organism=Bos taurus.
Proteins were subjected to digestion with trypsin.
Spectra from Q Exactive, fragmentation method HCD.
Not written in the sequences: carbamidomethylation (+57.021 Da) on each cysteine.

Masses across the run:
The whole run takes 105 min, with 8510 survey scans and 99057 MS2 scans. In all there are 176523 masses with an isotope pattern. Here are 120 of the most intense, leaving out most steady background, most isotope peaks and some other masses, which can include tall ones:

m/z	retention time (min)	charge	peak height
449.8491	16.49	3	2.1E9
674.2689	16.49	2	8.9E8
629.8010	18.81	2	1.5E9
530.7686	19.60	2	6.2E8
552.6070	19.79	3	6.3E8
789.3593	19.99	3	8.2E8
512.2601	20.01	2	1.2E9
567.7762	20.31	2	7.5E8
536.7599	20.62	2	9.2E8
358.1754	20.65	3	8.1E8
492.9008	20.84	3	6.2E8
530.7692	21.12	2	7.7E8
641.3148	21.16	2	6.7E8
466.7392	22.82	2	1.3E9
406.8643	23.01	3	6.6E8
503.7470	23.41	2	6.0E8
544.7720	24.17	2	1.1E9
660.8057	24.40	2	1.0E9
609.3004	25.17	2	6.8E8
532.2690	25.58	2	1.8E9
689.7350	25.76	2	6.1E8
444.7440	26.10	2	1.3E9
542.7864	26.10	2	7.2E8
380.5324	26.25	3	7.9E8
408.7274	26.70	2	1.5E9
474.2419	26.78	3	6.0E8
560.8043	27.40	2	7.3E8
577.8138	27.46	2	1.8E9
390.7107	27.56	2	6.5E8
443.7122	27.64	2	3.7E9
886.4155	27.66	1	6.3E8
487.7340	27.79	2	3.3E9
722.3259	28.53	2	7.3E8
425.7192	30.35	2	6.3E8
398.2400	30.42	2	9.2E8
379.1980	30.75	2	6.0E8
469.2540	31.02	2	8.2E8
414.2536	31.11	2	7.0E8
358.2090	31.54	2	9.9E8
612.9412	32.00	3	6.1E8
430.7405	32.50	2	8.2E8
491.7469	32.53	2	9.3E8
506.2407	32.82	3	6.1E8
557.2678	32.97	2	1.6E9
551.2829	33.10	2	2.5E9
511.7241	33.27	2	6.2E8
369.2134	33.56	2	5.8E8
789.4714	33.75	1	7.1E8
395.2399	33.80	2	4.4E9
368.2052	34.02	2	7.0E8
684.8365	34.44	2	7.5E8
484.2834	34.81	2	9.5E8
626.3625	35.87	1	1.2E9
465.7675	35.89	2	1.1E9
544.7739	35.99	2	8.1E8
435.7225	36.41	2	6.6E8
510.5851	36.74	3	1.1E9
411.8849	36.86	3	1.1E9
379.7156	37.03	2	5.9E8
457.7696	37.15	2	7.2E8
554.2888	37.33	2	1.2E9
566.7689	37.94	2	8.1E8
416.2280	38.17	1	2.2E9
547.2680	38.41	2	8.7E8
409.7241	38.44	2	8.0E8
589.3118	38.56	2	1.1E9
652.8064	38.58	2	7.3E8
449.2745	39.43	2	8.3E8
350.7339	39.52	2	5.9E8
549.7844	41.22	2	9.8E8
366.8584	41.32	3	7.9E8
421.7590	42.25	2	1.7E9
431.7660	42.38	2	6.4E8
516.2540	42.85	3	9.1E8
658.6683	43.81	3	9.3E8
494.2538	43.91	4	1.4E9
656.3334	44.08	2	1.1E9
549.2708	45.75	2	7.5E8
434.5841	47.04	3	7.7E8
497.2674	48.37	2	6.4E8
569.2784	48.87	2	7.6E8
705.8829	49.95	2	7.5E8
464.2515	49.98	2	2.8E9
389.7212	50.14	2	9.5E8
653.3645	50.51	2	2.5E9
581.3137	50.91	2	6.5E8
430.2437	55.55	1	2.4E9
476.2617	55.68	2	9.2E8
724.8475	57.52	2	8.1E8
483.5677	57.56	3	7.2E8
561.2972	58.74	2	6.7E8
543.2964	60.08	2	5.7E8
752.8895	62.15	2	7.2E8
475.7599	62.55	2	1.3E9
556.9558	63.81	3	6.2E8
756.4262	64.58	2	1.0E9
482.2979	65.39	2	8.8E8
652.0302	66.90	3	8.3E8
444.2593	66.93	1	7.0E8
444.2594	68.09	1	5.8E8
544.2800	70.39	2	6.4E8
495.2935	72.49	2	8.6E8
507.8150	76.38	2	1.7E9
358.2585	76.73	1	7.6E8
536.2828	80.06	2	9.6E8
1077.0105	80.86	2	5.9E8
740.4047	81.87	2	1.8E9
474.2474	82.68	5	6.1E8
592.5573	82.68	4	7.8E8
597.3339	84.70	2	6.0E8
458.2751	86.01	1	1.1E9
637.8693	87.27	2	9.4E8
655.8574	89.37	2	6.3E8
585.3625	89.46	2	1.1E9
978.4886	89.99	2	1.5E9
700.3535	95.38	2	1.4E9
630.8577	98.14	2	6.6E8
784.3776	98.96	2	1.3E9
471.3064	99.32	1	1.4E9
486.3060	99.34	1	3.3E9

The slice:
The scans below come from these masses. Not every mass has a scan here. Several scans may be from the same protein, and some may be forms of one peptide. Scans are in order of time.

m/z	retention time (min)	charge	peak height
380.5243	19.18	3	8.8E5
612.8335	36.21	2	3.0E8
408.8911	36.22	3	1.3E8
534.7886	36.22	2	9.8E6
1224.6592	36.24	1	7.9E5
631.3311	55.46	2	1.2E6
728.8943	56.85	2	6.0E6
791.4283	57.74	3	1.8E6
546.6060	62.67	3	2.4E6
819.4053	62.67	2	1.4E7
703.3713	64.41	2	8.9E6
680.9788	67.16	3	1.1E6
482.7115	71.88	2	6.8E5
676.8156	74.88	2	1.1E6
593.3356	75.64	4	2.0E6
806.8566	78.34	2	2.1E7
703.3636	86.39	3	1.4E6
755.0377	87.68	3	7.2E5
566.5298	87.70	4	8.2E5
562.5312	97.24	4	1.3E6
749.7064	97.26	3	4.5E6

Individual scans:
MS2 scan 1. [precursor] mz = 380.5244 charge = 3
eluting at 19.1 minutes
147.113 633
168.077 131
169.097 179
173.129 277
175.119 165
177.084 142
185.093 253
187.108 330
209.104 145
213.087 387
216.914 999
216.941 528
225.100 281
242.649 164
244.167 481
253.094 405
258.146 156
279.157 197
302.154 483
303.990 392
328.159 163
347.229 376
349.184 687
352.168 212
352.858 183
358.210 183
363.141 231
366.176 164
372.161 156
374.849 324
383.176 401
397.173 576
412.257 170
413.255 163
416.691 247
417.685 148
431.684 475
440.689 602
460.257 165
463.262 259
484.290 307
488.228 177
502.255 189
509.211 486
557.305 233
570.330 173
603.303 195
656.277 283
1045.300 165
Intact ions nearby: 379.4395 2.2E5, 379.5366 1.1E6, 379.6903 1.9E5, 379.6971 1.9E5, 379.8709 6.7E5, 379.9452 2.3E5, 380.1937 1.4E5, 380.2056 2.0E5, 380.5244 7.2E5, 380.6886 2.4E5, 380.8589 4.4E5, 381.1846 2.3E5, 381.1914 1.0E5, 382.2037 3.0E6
Assigned peaks:
- y1+, 147.113
- a2+, 225.100
- y4++, 242.649
- b2+, 253.094
- y3+, 347.229
- b3-H2O+, 363.141
- prec-NH3+++, 374.849
- b6++, 397.173
- b7-H2O++, 431.684
- b7++, 440.689
- y4+, 484.290
- b8-H2O++, 488.228
- b4+, 509.211
- b5+, 656.277
Proposed sequence: HDQQFHSLK
Match confidence: 99%
Source protein: Intersectin-1 (ITSN1, A0A3Q1LQU1)

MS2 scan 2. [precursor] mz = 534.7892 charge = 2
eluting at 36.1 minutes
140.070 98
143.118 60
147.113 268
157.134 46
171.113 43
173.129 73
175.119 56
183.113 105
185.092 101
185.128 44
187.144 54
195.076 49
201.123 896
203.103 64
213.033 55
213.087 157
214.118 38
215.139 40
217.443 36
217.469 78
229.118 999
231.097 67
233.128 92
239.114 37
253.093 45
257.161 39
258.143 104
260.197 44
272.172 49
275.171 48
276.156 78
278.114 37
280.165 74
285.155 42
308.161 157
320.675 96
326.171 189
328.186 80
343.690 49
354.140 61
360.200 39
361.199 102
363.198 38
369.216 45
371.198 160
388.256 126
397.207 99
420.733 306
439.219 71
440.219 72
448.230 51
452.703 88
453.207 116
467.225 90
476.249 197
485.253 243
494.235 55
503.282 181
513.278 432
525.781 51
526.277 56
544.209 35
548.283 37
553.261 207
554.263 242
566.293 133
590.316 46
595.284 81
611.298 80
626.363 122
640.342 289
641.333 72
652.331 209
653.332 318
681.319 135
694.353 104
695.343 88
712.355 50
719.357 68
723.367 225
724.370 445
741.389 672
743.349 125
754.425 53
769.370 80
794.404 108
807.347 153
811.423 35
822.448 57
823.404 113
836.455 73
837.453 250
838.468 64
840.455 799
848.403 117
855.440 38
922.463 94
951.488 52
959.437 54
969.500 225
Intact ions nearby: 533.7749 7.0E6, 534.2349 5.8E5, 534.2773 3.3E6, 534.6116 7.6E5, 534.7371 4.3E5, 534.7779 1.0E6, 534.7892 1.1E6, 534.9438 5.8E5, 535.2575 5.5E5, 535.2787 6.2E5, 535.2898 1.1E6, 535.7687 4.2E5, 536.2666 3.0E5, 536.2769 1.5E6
Assigned peaks:
- y1+, 147.113
- a2+, 201.123
- b2+, 229.118
- int(TH), 239.114
- int(HD), 253.093
- y2-H2O+, 257.161
- y2-NH3+, 258.143
- y2+, 275.171
- y5++, 320.675
- b3+, 328.186
- int(THD), 354.140
- y6++, 371.198
- y3+, 388.256
- y7++, 420.733
- int(VTHD), 453.207
- int(EVTH), 467.225
- y8-H2O++, 476.249
- y8++, 485.253
- int(HDLQ), 494.235
- y4+, 503.282
- prec-H2O++, 525.781
- prec-NH3++, 526.277
- b5-H2O+, 548.283
- b5+, 566.293
- y5+, 640.342
- b6+, 681.319
- y6+, 741.389
- b7+, 794.404
- y7-H2O+, 822.448
- y7+, 840.455
- b8+, 922.463
- y8-H2O+, 951.488
- y8+, 969.500
Proposed sequence: VEVTHDLQK
Match confidence: 99%
Source protein: Serpin H1 (SERPINH1, Q2KJH6)

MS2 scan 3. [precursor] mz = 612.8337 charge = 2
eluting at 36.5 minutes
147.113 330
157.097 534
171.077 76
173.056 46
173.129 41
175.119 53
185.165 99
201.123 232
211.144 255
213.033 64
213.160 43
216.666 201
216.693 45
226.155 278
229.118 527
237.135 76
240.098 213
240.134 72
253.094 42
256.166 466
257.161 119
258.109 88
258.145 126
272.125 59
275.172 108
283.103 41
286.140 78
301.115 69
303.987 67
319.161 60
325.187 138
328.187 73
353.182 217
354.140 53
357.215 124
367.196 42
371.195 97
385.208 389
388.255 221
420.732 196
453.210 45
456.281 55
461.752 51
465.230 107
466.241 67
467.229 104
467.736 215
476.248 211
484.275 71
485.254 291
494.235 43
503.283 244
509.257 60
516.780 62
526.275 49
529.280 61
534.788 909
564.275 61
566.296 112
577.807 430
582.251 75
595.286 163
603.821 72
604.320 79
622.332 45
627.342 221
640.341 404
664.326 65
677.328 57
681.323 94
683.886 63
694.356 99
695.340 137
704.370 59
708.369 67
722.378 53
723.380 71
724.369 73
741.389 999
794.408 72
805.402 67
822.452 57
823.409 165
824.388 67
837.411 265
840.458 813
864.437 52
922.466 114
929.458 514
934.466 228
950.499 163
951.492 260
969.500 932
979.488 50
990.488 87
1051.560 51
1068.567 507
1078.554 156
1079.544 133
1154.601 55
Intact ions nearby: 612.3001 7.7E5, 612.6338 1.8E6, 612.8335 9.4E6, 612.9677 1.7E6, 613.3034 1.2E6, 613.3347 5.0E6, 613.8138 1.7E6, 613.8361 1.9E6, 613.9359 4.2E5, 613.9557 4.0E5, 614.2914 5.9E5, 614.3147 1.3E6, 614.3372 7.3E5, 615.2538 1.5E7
Against scan 2, the neutral mass is about 156.09 Da heavier. The two peak together, so the shorter may have broken off the longer in the ion source. Shared peaks include that scan's y4+, y5+, y6+, y6++, y7+, y7++, y8+ and y8++. Shifted by that mass: scan 2's b2+ to 385.208 (b4+ here), b3+ to 484.275 (b5+ here), b5+ to 722.378 (b7+ here), b6+ to 837.411 (b8+ here), b7+ to 950.499 (b9+ here).
Assigned peaks:
- y1+, 147.113
- b2+, 157.097
- int(VT-CO), 173.129
- int(VT), 201.123
- int(VE), 229.118
- int(HD), 253.094
- b3+, 256.166
- y2-H2O+, 257.161
- y2-NH3+, 258.145
- y2+, 275.172
- int(VVE), 328.187
- int(THD), 354.140
- a4+, 357.215
- b4-H2O+, 367.196
- y6++, 371.195
- b4+, 385.208
- y3+, 388.255
- y7++, 420.732
- int(VTHD), 453.210
- a5+, 456.281
- y8-H2O++, 476.248
- b5+, 484.275
- y8++, 485.254
- int(HDLQ), 494.235
- y4+, 503.283
- y9-NH3++, 526.275
- y9++, 534.788
- prec-NH3++, 604.320
- y5-H2O+, 622.332
- y5+, 640.341
- b7-H2O+, 704.370
- b7+, 722.378
- y6-H2O+, 723.380
- y6-NH3+, 724.369
- y6+, 741.389
- y7-H2O+, 822.452
- b8+, 837.411
- y7+, 840.458
- b9+, 950.499
- y8-H2O+, 951.492
- y8+, 969.500
- y9+, 1068.567
- b10+, 1078.554
Proposed sequence: GVVEVTHDLQK
Match confidence: 99%
Source protein: Serpin H1 (SERPINH1, Q2KJH6)

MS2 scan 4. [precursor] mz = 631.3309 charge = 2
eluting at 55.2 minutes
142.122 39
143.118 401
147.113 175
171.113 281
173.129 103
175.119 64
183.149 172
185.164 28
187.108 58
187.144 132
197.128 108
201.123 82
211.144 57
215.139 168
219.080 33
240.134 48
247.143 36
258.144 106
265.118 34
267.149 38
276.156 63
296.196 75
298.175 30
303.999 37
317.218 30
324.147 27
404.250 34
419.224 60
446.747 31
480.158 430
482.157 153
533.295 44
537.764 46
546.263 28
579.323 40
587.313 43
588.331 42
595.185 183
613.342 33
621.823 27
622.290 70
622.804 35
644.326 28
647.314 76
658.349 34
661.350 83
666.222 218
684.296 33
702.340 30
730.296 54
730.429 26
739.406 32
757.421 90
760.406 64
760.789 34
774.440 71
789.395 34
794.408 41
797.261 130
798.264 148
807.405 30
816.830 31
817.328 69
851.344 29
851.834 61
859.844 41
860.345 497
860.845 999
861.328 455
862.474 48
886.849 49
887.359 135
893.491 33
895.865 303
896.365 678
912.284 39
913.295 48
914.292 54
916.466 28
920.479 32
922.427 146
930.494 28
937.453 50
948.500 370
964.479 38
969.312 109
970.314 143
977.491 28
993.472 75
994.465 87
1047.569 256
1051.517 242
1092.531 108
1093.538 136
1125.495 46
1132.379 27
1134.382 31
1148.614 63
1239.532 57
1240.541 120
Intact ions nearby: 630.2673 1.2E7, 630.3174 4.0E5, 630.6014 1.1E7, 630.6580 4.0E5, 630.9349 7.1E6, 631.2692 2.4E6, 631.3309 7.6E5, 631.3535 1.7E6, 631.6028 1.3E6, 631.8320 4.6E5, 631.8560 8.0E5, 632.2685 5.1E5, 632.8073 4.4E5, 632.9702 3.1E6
Assigned peaks:
- y1+, 175.119
- a2+, 183.149
- b2+, 211.144
- b3+, 298.175
- y5+, 546.263
- y6+, 647.314
- y9+, 964.479
- y10+, 1051.517
Proposed sequence: PISGFITGDQAR
Match confidence: 40%
Close rivals: other - 60%
Source protein: Intersectin-1 (ITSN1, A0A3Q1LQU1), if the peptide is right

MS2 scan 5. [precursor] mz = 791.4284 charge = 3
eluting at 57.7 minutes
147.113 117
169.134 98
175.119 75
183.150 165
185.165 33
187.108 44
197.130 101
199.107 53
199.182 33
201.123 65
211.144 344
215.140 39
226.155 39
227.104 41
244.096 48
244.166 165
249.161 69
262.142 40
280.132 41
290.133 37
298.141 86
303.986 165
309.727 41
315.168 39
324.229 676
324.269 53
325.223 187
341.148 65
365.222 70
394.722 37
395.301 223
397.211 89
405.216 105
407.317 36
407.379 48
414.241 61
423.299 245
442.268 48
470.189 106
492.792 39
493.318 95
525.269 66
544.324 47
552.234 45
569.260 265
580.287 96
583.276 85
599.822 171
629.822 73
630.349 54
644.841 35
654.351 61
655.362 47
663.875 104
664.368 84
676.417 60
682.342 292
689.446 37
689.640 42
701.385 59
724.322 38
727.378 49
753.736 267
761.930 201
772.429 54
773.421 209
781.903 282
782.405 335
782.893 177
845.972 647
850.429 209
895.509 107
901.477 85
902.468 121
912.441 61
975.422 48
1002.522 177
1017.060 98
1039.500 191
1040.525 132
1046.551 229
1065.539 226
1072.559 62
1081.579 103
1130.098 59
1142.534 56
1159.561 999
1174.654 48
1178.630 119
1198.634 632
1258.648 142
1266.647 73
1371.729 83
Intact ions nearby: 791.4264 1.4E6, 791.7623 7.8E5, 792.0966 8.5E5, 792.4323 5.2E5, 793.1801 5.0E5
Assigned peaks:
- y1+, 147.113
- a2+, 183.150
- b2+, 211.144
- y2-H2O+, 226.155
- y2+, 244.166
- int(PVK), 325.223
- int(PEN), 341.148
- int(VPAP), 365.222
- int(EVPA), 397.211
- y4+, 442.268
- int(PENE), 470.189
- int(PAPVK), 493.318
- int(PENEV), 569.260
- b5+, 583.276
- y12++, 599.822
- y6+, 630.349
- a6+, 654.351
- y13-NH3++, 655.362
- y13++, 663.875
- b6+, 682.342
- y7+, 701.385
- y22+++, 753.736
- y15++, 761.930
- y8+, 772.429
- y17++, 845.972
- b8+, 850.429
- y18++, 895.509
- y9+, 901.477
- y10+, 1002.522
- y20++, 1017.060
- b10+, 1046.551
- y21-H2O++, 1072.559
- y21++, 1081.579
- y22++, 1130.098
- b11+, 1174.654
- y12+, 1198.634
Proposed sequence: IPENEVPAPVKPVTEAASTPTPK
Match confidence: 99%
Source protein: Intersectin-1 (ITSN1, A0A3Q1LQU1)

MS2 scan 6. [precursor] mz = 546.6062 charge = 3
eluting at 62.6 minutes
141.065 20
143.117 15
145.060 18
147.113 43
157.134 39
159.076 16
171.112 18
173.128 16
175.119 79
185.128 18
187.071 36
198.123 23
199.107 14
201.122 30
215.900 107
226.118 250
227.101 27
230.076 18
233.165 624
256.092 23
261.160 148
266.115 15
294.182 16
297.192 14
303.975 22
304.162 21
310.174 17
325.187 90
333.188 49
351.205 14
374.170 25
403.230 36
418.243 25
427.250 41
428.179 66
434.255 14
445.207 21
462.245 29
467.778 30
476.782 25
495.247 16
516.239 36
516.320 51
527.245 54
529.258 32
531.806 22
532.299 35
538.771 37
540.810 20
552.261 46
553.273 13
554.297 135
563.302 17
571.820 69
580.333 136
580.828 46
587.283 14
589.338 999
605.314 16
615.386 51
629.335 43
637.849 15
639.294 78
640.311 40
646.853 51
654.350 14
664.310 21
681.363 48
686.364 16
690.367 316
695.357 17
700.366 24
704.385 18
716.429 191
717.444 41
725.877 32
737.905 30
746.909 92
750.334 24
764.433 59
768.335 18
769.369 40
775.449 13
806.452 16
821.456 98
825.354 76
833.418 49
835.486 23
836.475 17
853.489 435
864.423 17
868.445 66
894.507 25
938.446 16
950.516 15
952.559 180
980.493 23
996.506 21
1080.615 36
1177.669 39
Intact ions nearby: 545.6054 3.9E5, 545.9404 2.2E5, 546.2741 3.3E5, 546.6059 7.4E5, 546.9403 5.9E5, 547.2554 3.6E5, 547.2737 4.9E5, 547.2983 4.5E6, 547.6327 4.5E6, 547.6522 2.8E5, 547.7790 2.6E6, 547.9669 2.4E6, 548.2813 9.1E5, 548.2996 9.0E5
Assigned peaks:
- y1+, 147.113
- a2+, 157.134
- b2+, 185.128
- y5+, 495.247
- y6+, 552.261
- b6+, 629.335
- y7+, 639.294
- b7+, 700.366
- y8-H2O+, 750.334
- y8+, 768.335
- y9+, 825.354
- y10+, 938.446
Proposed sequence: LAPEFAALGESGSSSSK
Match confidence: 90%
Source protein: Fibrinogen alpha chain (FGA, P02672)

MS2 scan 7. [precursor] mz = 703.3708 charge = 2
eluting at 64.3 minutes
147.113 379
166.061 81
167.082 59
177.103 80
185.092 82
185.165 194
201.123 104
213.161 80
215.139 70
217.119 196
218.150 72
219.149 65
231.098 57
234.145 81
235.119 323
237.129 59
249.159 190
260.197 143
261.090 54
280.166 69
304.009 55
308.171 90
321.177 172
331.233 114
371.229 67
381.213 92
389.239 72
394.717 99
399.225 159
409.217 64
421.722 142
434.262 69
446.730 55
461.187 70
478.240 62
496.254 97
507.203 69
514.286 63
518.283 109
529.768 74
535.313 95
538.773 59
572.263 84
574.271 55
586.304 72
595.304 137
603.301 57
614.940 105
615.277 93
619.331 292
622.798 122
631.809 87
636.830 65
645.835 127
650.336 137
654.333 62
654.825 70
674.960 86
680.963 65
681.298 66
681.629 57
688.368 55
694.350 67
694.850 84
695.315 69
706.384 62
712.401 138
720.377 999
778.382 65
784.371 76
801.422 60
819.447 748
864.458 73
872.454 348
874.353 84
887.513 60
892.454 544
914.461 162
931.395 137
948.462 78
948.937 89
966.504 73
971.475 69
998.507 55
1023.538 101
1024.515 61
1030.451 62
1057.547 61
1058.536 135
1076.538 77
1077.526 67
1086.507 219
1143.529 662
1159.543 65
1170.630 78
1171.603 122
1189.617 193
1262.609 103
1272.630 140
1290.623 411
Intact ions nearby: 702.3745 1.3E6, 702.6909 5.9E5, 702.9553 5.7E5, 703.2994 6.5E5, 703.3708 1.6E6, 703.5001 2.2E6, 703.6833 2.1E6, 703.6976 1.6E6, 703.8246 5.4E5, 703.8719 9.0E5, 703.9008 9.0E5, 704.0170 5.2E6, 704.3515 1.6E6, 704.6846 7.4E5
Assigned peaks:
- y2+, 217.119
- b3+, 308.171
- y4-H2O+, 399.225
- b4+, 409.217
- b9++, 446.730
- b5-H2O+, 478.240
- b5+, 496.254
- y5+, 514.286
- b11-H2O++, 529.768
- b11++, 538.773
- b12-H2O++, 586.304
- b12++, 595.304
- b13-H2O++, 636.830
- b13++, 645.835
- b7-H2O+, 688.368
- prec-NH3++, 694.850
- b7+, 706.384
- a9+, 864.458
- b9+, 892.454
- b10-H2O+, 971.475
- b11-H2O+, 1058.536
- b11+, 1076.538
- b12-H2O+, 1171.603
- b12+, 1189.617
Proposed sequence: GIHTSPLGEPSLTP
Match confidence: 99%
Source protein: Fibrinogen alpha chain (FGA, P02672)
Probable second peptide in the scan: IVDRIDSDGDGFVTTEELK, charge 3, m/z 703.68; its peaks: y1+ 147.113, b2+ 213.161, y2+ 260.197, y3+ 389.239, y4+ 518.283, y5+ 619.331, b6+ 712.401, y6+ 720.377, y7+ 819.447, b8+ 914.461, y9+ 1023.538, b10+ 1086.507, b11+ 1143.529

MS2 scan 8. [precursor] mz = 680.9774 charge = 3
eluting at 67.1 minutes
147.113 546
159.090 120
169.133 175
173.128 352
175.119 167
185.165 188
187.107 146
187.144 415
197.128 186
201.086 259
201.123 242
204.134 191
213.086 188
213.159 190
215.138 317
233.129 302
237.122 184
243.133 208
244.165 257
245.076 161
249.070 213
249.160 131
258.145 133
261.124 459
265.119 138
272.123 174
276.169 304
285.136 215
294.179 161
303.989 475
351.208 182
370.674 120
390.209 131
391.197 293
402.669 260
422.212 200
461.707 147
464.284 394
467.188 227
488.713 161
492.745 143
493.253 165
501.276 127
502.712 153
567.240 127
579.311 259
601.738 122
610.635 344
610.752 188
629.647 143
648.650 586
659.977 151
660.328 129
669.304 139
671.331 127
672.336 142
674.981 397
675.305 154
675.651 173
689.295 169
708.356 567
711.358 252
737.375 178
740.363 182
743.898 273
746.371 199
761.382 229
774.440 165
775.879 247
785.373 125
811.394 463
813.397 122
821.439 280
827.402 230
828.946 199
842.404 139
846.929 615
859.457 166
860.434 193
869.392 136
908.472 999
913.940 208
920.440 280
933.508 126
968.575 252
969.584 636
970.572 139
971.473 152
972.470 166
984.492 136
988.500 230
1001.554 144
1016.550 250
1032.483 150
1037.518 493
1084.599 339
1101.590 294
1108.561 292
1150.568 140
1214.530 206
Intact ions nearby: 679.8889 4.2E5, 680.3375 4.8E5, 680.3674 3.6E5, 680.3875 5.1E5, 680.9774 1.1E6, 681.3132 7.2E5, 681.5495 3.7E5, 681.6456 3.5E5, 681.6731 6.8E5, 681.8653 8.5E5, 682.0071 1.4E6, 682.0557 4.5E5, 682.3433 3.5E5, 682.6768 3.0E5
Assigned peaks:
- y1+, 147.113
- b4-NH3++, 272.123
- y2-H2O+, 276.169
- b2+, 285.136
- y2+, 294.179
- y3+, 351.208
- b6++, 402.669
- y4+, 464.284
- b7++, 467.188
- b8++, 502.712
- b9++, 567.240
- y5+, 579.311
- b10-H2O++, 601.738
- b10++, 610.752
- prec-H2O+++, 674.981
- prec-NH3+++, 675.305
- b5+, 689.295
- y6+, 708.356
- y7+, 821.439
- y8+, 908.472
- y9+, 1037.518
- y10+, 1108.561
Proposed sequence: HFKM(ox)EDEAESLEDLGFK
Match confidence: 99%
Source protein: Fibrinogen alpha chain (FGA, P02672)

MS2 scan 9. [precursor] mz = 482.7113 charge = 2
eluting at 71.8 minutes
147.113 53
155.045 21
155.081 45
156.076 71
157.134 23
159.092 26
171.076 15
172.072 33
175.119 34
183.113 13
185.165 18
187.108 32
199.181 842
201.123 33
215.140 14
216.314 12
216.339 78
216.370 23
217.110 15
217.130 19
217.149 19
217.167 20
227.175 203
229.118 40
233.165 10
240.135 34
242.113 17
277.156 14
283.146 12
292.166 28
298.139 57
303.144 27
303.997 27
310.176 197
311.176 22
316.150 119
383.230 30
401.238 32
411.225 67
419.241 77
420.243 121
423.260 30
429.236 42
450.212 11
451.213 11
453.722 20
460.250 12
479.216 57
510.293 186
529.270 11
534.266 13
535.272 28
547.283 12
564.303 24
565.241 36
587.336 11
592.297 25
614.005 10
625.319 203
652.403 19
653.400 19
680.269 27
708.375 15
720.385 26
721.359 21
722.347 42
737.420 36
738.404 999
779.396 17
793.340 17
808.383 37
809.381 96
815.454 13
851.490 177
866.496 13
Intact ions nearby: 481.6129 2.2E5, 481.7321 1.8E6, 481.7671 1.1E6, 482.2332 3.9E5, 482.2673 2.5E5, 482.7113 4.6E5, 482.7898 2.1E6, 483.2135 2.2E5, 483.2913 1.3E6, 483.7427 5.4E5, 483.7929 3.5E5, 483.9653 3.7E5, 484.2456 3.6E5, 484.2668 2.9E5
Assigned peaks:
- b2-NH3+, 155.045
- y1+, 156.076
- b2+, 172.072
- y2+, 303.144
- y3+, 450.212
- y4+, 565.241
- y5+, 680.269
- y6+, 793.340
Proposed sequence: GNLDDFFH
Match confidence: 90%
Source protein: Fibrinogen alpha chain (FGA, P02672)

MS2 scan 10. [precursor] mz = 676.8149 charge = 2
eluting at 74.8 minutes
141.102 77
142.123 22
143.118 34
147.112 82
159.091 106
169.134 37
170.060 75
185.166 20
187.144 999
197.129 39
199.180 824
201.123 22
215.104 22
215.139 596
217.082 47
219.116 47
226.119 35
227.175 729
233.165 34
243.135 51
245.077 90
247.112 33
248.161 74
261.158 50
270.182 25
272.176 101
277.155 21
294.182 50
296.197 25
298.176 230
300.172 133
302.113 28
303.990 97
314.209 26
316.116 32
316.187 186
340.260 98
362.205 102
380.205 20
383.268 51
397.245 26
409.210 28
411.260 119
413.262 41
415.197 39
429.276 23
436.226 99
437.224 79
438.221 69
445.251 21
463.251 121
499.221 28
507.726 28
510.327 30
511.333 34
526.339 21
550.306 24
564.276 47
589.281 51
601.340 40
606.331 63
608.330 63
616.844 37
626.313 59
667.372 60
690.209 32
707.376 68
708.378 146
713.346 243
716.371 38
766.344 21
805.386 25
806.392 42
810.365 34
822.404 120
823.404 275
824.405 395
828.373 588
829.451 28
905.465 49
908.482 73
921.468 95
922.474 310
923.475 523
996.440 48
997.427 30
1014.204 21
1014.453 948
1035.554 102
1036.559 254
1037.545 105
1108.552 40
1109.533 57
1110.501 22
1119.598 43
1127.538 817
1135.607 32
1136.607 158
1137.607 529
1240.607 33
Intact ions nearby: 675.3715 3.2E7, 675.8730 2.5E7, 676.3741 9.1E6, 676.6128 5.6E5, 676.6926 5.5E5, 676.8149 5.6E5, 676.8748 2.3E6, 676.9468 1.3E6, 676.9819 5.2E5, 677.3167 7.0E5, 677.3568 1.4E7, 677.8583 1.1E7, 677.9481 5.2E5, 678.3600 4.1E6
Assigned peaks: nothing assigned
Proposed sequence: no peptide assigned

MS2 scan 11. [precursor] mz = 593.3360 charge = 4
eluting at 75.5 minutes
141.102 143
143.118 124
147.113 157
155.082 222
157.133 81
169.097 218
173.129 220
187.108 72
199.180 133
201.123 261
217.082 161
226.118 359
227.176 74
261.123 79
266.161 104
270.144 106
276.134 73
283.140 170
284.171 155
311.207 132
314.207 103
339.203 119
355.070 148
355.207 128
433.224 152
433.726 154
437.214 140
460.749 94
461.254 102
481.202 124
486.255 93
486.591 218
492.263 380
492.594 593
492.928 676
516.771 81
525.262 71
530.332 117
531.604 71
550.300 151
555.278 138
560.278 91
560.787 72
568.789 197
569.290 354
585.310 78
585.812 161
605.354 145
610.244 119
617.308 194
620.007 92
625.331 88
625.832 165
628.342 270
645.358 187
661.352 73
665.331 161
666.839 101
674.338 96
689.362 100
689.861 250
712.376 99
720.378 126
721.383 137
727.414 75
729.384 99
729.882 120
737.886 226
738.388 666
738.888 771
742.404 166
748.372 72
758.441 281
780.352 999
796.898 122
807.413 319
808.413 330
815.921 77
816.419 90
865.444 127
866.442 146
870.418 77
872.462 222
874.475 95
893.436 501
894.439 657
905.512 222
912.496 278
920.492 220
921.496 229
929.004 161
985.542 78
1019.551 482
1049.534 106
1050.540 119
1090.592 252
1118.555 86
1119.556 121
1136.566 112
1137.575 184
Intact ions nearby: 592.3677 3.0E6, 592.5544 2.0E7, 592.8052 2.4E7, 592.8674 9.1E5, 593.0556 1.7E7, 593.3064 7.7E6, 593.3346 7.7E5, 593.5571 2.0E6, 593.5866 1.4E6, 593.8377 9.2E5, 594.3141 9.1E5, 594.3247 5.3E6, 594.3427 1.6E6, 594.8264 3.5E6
Assigned peaks:
- y1+, 147.113
- a2+, 173.129
- b2+, 201.123
- b3-H2O+, 270.144
- y12++, 742.404
- y13-NH3++, 807.413
- y13++, 815.921
- y13++ 13C, 816.419
- y14++, 872.462
- y15-NH3++, 920.492
- y15++, 929.004
- y16++, 985.542
Proposed sequence: LSSLIIIM(ox)PHHVEPLERLEK
Match confidence: 90%
Source protein: Serpin H1 (SERPINH1, Q2KJH6)
Probable second peptide in the scan: AVEHLDDLPGALSELSDLHAHK, charge 4, m/z 592.55; its peaks: y2+ 284.171, y3+ 355.207, b4+ 437.214, b5+ 550.300, y5+ 605.354, y6+ 720.378, b7+ 780.352, b8+ 893.436, y9+ 1049.534, y10+ 1136.566

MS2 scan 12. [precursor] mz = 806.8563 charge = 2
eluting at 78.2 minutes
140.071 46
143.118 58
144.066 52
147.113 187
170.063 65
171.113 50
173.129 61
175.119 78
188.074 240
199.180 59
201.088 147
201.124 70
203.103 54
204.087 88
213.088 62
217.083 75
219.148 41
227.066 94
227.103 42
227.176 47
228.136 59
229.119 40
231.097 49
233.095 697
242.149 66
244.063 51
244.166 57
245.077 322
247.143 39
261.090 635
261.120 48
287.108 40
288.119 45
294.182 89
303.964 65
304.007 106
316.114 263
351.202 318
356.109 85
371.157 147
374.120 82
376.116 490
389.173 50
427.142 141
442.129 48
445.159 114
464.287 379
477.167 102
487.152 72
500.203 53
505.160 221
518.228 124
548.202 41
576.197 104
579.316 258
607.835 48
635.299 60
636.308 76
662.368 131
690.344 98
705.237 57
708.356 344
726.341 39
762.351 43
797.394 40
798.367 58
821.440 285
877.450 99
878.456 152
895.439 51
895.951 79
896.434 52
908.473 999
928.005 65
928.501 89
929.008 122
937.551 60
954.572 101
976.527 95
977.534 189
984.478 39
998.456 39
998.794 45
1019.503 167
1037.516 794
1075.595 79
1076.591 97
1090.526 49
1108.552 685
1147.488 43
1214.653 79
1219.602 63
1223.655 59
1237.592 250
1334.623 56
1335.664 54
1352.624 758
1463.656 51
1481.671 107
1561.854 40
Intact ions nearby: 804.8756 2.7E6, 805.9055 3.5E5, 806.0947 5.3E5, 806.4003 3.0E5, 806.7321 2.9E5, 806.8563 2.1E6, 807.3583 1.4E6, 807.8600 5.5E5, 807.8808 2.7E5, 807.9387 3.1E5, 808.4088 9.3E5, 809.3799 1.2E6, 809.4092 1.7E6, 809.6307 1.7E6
Relative to scan 8, the neutral mass is about 428.21 Da lighter. Shared peaks include that scan's y3+, y4+, y5+, y6+, y7+, y8+, y9+ and y10+. Shifted by that mass: scan 8's b5+ to 261.090 (b2+ here).
Assigned peaks:
- int(LG-CO), 143.118
- y1+, 147.113
- int(LG), 171.113
- int(SL-CO), 173.129
- int(EA), 201.088
- int(SL), 201.124
- int(ES), 217.083
- int(ED-H2O), 227.066
- int(DL), 229.119
- a2+, 233.095
- int(ED), 245.077
- b2+, 261.090
- int(AES), 288.119
- y2+, 294.182
- int(DEA), 316.114
- y3+, 351.202
- int(EDE-H2O), 356.109
- int(EDE), 374.120
- b3+, 376.116
- int(EDEA), 445.159
- y4+, 464.287
- a4+, 477.167
- b4-H2O+, 487.152
- b4+, 505.160
- a5+, 548.202
- b5+, 576.197
- y5+, 579.316
- y6-H2O+, 690.344
- b6+, 705.237
- y6+, 708.356
- y7+, 821.440
- y8+, 908.473
- y9-H2O+, 1019.503
- y9+, 1037.516
- y10+, 1108.552
- y11+, 1237.592
- y12-H2O+, 1334.623
- y12+, 1352.624
- y13-H2O+, 1463.656
- y13+, 1481.671
Proposed sequence: MEDEAESLEDLGFK
Match confidence: 99%
Source protein: Fibrinogen alpha chain (FGA, P02672)

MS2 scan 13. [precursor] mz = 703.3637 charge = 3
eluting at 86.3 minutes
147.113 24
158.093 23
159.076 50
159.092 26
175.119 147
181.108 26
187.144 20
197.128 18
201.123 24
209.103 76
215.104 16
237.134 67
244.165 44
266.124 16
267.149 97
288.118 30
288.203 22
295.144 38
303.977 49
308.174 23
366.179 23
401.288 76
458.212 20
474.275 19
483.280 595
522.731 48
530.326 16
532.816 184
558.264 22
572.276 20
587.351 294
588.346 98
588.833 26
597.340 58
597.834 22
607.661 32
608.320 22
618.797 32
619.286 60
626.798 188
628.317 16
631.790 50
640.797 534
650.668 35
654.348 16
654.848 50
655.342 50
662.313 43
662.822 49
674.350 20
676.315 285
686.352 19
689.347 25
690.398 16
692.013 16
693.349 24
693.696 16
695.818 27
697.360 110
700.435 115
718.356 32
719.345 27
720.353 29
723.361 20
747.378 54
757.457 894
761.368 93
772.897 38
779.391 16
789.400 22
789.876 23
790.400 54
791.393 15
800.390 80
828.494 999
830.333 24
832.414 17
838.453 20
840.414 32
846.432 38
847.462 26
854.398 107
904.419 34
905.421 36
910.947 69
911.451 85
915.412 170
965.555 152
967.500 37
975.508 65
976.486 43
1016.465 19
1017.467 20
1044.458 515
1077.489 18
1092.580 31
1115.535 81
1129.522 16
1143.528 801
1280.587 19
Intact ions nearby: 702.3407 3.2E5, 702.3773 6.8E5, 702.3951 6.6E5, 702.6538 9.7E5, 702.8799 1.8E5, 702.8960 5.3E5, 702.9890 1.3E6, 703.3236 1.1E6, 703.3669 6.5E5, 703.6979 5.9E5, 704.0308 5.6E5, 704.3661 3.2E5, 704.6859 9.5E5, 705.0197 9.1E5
Assigned peaks:
- y1-NH3+, 158.093
- b2+, 159.076
- y1+, 175.119
- int(HA-CO), 181.108
- int(HA), 209.103
- int(VH), 237.134
- int(HAG), 266.124
- b3+, 288.118
- y2+, 288.203
- int(VHA), 308.174
- int(EVH), 366.179
- y3+, 401.288
- b8++, 458.212
- y9-H2O++, 474.275
- y9++, 483.280
- b9++, 522.731
- y4+, 530.326
- y10++, 532.816
- y5+, 587.351
- y11++, 597.340
- y16+++, 607.661
- b11-H2O++, 631.790
- b11++, 640.797
- y17+++, 650.668
- y12++, 654.848
- y18+++, 674.350
- b12++, 676.315
- b13-H2O++, 695.818
- prec-H2O+++, 697.360
- y6+, 700.435
- y7+, 757.457
- b14++, 761.368
- b15++, 789.876
- b7+, 800.390
- y8+, 828.494
- b16++, 854.398
- b17++, 910.947
- b17++ 13C, 911.451
- b8+, 915.412
- y9+, 965.555
- y17++, 975.508
- a9+, 1016.465
- a9+ 13C, 1017.467
- b9+, 1044.458
- a10+, 1115.535
- b10+, 1143.528
- b11+, 1280.587
Proposed sequence: SAEQLRDDEVHAGLGELLR
Match confidence: 99%
Source protein: Serpin H1 (SERPINH1, Q2KJH6)

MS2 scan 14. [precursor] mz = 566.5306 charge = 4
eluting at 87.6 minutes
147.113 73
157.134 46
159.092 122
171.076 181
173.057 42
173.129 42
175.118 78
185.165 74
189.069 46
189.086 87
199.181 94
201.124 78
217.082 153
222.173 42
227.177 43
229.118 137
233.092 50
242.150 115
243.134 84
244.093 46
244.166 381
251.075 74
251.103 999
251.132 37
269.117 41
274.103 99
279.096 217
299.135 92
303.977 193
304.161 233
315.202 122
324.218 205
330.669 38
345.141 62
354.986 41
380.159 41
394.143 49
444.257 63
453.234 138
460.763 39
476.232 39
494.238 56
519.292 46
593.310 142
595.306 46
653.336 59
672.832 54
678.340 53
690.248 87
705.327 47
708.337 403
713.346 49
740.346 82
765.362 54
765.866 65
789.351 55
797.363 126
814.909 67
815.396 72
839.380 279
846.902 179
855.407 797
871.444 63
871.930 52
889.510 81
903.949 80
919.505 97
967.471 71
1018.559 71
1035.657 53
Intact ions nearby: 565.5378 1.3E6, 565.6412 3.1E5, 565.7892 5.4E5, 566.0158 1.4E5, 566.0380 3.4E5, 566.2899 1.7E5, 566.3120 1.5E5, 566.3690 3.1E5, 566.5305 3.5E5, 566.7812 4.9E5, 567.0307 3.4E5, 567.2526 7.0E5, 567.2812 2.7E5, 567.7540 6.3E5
Assigned peaks:
- W immonium, 159.092
- y1+, 175.118
- a2+, 189.086
- b2+, 217.082
- b3+, 274.103
- y2+, 304.161
- b4+, 345.141
- y11++, 740.346
- y12-CH4SO++, 765.362
- y12-CH4SO++ 13C, 765.866
- y12++, 797.363
- y6+, 839.380
- y13++, 846.902
- y7+, 967.471
Proposed sequence: TDGALLVNAM(ox)FFKPHWDER
Match confidence: 99%
Source protein: Serpin H1 (SERPINH1, Q2KJH6)
Probable second peptide in the scan: DYFDMFAPK, charge 2, m/z 567.25; its peaks: y1+ 147.113, y2+ 244.166, b2+ 279.096, y3+ 315.202, y5+ 593.310, y6+ 708.337, y7+ 855.407

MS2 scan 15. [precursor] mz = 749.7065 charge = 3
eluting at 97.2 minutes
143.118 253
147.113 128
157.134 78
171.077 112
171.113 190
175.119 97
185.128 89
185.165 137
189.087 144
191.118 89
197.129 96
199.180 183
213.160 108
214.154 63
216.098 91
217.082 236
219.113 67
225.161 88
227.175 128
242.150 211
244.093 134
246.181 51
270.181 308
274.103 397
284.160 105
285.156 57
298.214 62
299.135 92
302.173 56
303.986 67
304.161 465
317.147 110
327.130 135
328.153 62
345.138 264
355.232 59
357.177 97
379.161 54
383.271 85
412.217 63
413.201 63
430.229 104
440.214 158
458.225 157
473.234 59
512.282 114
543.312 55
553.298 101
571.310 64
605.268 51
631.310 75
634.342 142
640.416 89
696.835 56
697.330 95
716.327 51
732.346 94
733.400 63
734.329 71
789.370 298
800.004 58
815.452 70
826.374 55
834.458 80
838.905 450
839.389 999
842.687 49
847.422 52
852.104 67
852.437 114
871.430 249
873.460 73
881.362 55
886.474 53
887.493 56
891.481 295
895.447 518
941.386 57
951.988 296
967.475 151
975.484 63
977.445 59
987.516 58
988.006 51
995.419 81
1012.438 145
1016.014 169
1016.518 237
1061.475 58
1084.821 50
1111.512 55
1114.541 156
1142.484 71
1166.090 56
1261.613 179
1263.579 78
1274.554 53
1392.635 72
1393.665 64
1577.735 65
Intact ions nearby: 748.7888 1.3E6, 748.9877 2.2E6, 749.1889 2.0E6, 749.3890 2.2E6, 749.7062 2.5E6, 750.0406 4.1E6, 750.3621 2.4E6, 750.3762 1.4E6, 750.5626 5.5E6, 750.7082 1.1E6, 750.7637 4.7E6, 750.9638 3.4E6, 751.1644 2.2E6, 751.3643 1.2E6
Compared with scan 14, this peptide measures about 16.00 Da lighter. The peaks in common include that scan's b2+, b3+, b4+, y1+, y2+ and y7+. Moved by the same mass, divided by the ion's charge: scan 14's y11++ to 732.346, y12++ to 789.370, y13++ to 838.905.
Assigned peaks:
- int(AL-CO), 157.134
- y1+, 175.119
- int(AL), 185.128
- int(LV-CO), 185.165
- a2+, 189.087
- int(LL-CO), 199.180
- int(LV), 213.160
- b2+, 217.082
- int(LL), 227.175
- int(GAL), 242.150
- int(DGA), 244.093
- b3+, 274.103
- int(VNA), 285.156
- int(ALL), 298.214
- y2+, 304.161
- a4+, 317.147
- b4-H2O+, 327.130
- b4+, 345.138
- int(GALL), 355.232
- int(DGAL), 357.177
- a5+, 430.229
- b5-H2O+, 440.214
- b5+, 458.225
- a6+, 543.312
- b6-H2O+, 553.298
- b6+, 571.310
- y4+, 605.268
- y9++, 631.310
- y10++, 696.835
- y10++ 13C, 697.330
- y11++, 732.346
- y12++, 789.370
- y13++, 838.905
- y14++, 895.447
- y15++, 951.988
- y7+, 967.475
- y17++, 1016.014
- y17++ 13C, 1016.518
- y8+, 1114.541
- y9+, 1261.613
- y12+, 1577.735
Proposed sequence: TDGALLVNAMFFKPHWDER
Match confidence: 99%
Source protein: Serpin H1 (SERPINH1, Q2KJH6)

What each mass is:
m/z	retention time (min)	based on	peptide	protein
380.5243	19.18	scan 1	HDQQFHSLK	ITSN1
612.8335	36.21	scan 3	GVVEVTHDLQK	SERPINH1
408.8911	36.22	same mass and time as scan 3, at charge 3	GVVEVTHDLQK	SERPINH1
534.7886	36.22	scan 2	VEVTHDLQK	SERPINH1
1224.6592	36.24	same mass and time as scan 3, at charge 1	GVVEVTHDLQK	SERPINH1
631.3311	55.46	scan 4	PISGFITGDQAR (only a guess)	ITSN1, if the peptide is right
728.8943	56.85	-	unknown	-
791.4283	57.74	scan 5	IPENEVPAPVKPVTEAASTPTPK	ITSN1
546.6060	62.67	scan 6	LAPEFAALGESGSSSSK	FGA
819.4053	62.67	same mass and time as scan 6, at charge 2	LAPEFAALGESGSSSSK	FGA
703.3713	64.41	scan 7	GIHTSPLGEPSLTP	FGA
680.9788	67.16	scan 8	HFKM(ox)EDEAESLEDLGFK	FGA
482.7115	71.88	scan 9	GNLDDFFH	FGA
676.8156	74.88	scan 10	unknown	-
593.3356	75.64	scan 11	LSSLIIIM(ox)PHHVEPLERLEK	SERPINH1
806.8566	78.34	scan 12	MEDEAESLEDLGFK	FGA
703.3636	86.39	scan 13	SAEQLRDDEVHAGLGELLR	SERPINH1
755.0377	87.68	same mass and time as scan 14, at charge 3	TDGALLVNAM(ox)FFKPHWDER	SERPINH1
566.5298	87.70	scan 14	TDGALLVNAM(ox)FFKPHWDER	SERPINH1
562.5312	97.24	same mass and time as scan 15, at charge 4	TDGALLVNAMFFKPHWDER	SERPINH1
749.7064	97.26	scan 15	TDGALLVNAMFFKPHWDER	SERPINH1

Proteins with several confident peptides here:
- Scans 1 and 5: 2 peptides of Intersectin-1 (ITSN1, A0A3Q1LQU1). These scans cover residues 25-33 and 804-826 of its 1721 residues. Scan 4 may belong here too.
- Scans 2, 3, 11, 13, 14 and 15: 5 peptides of Serpin H1 (SERPINH1, Q2KJH6). These scans cover residues 98-116, 195-213, 264-283 and 309-319 of its 418 residues.
- Scans 6, 7, 8, 9 and 12: 5 peptides of Fibrinogen alpha chain (FGA, P02672). These scans cover residues 500-507, 527-543, 569-585 and 602-615 of its 615 residues.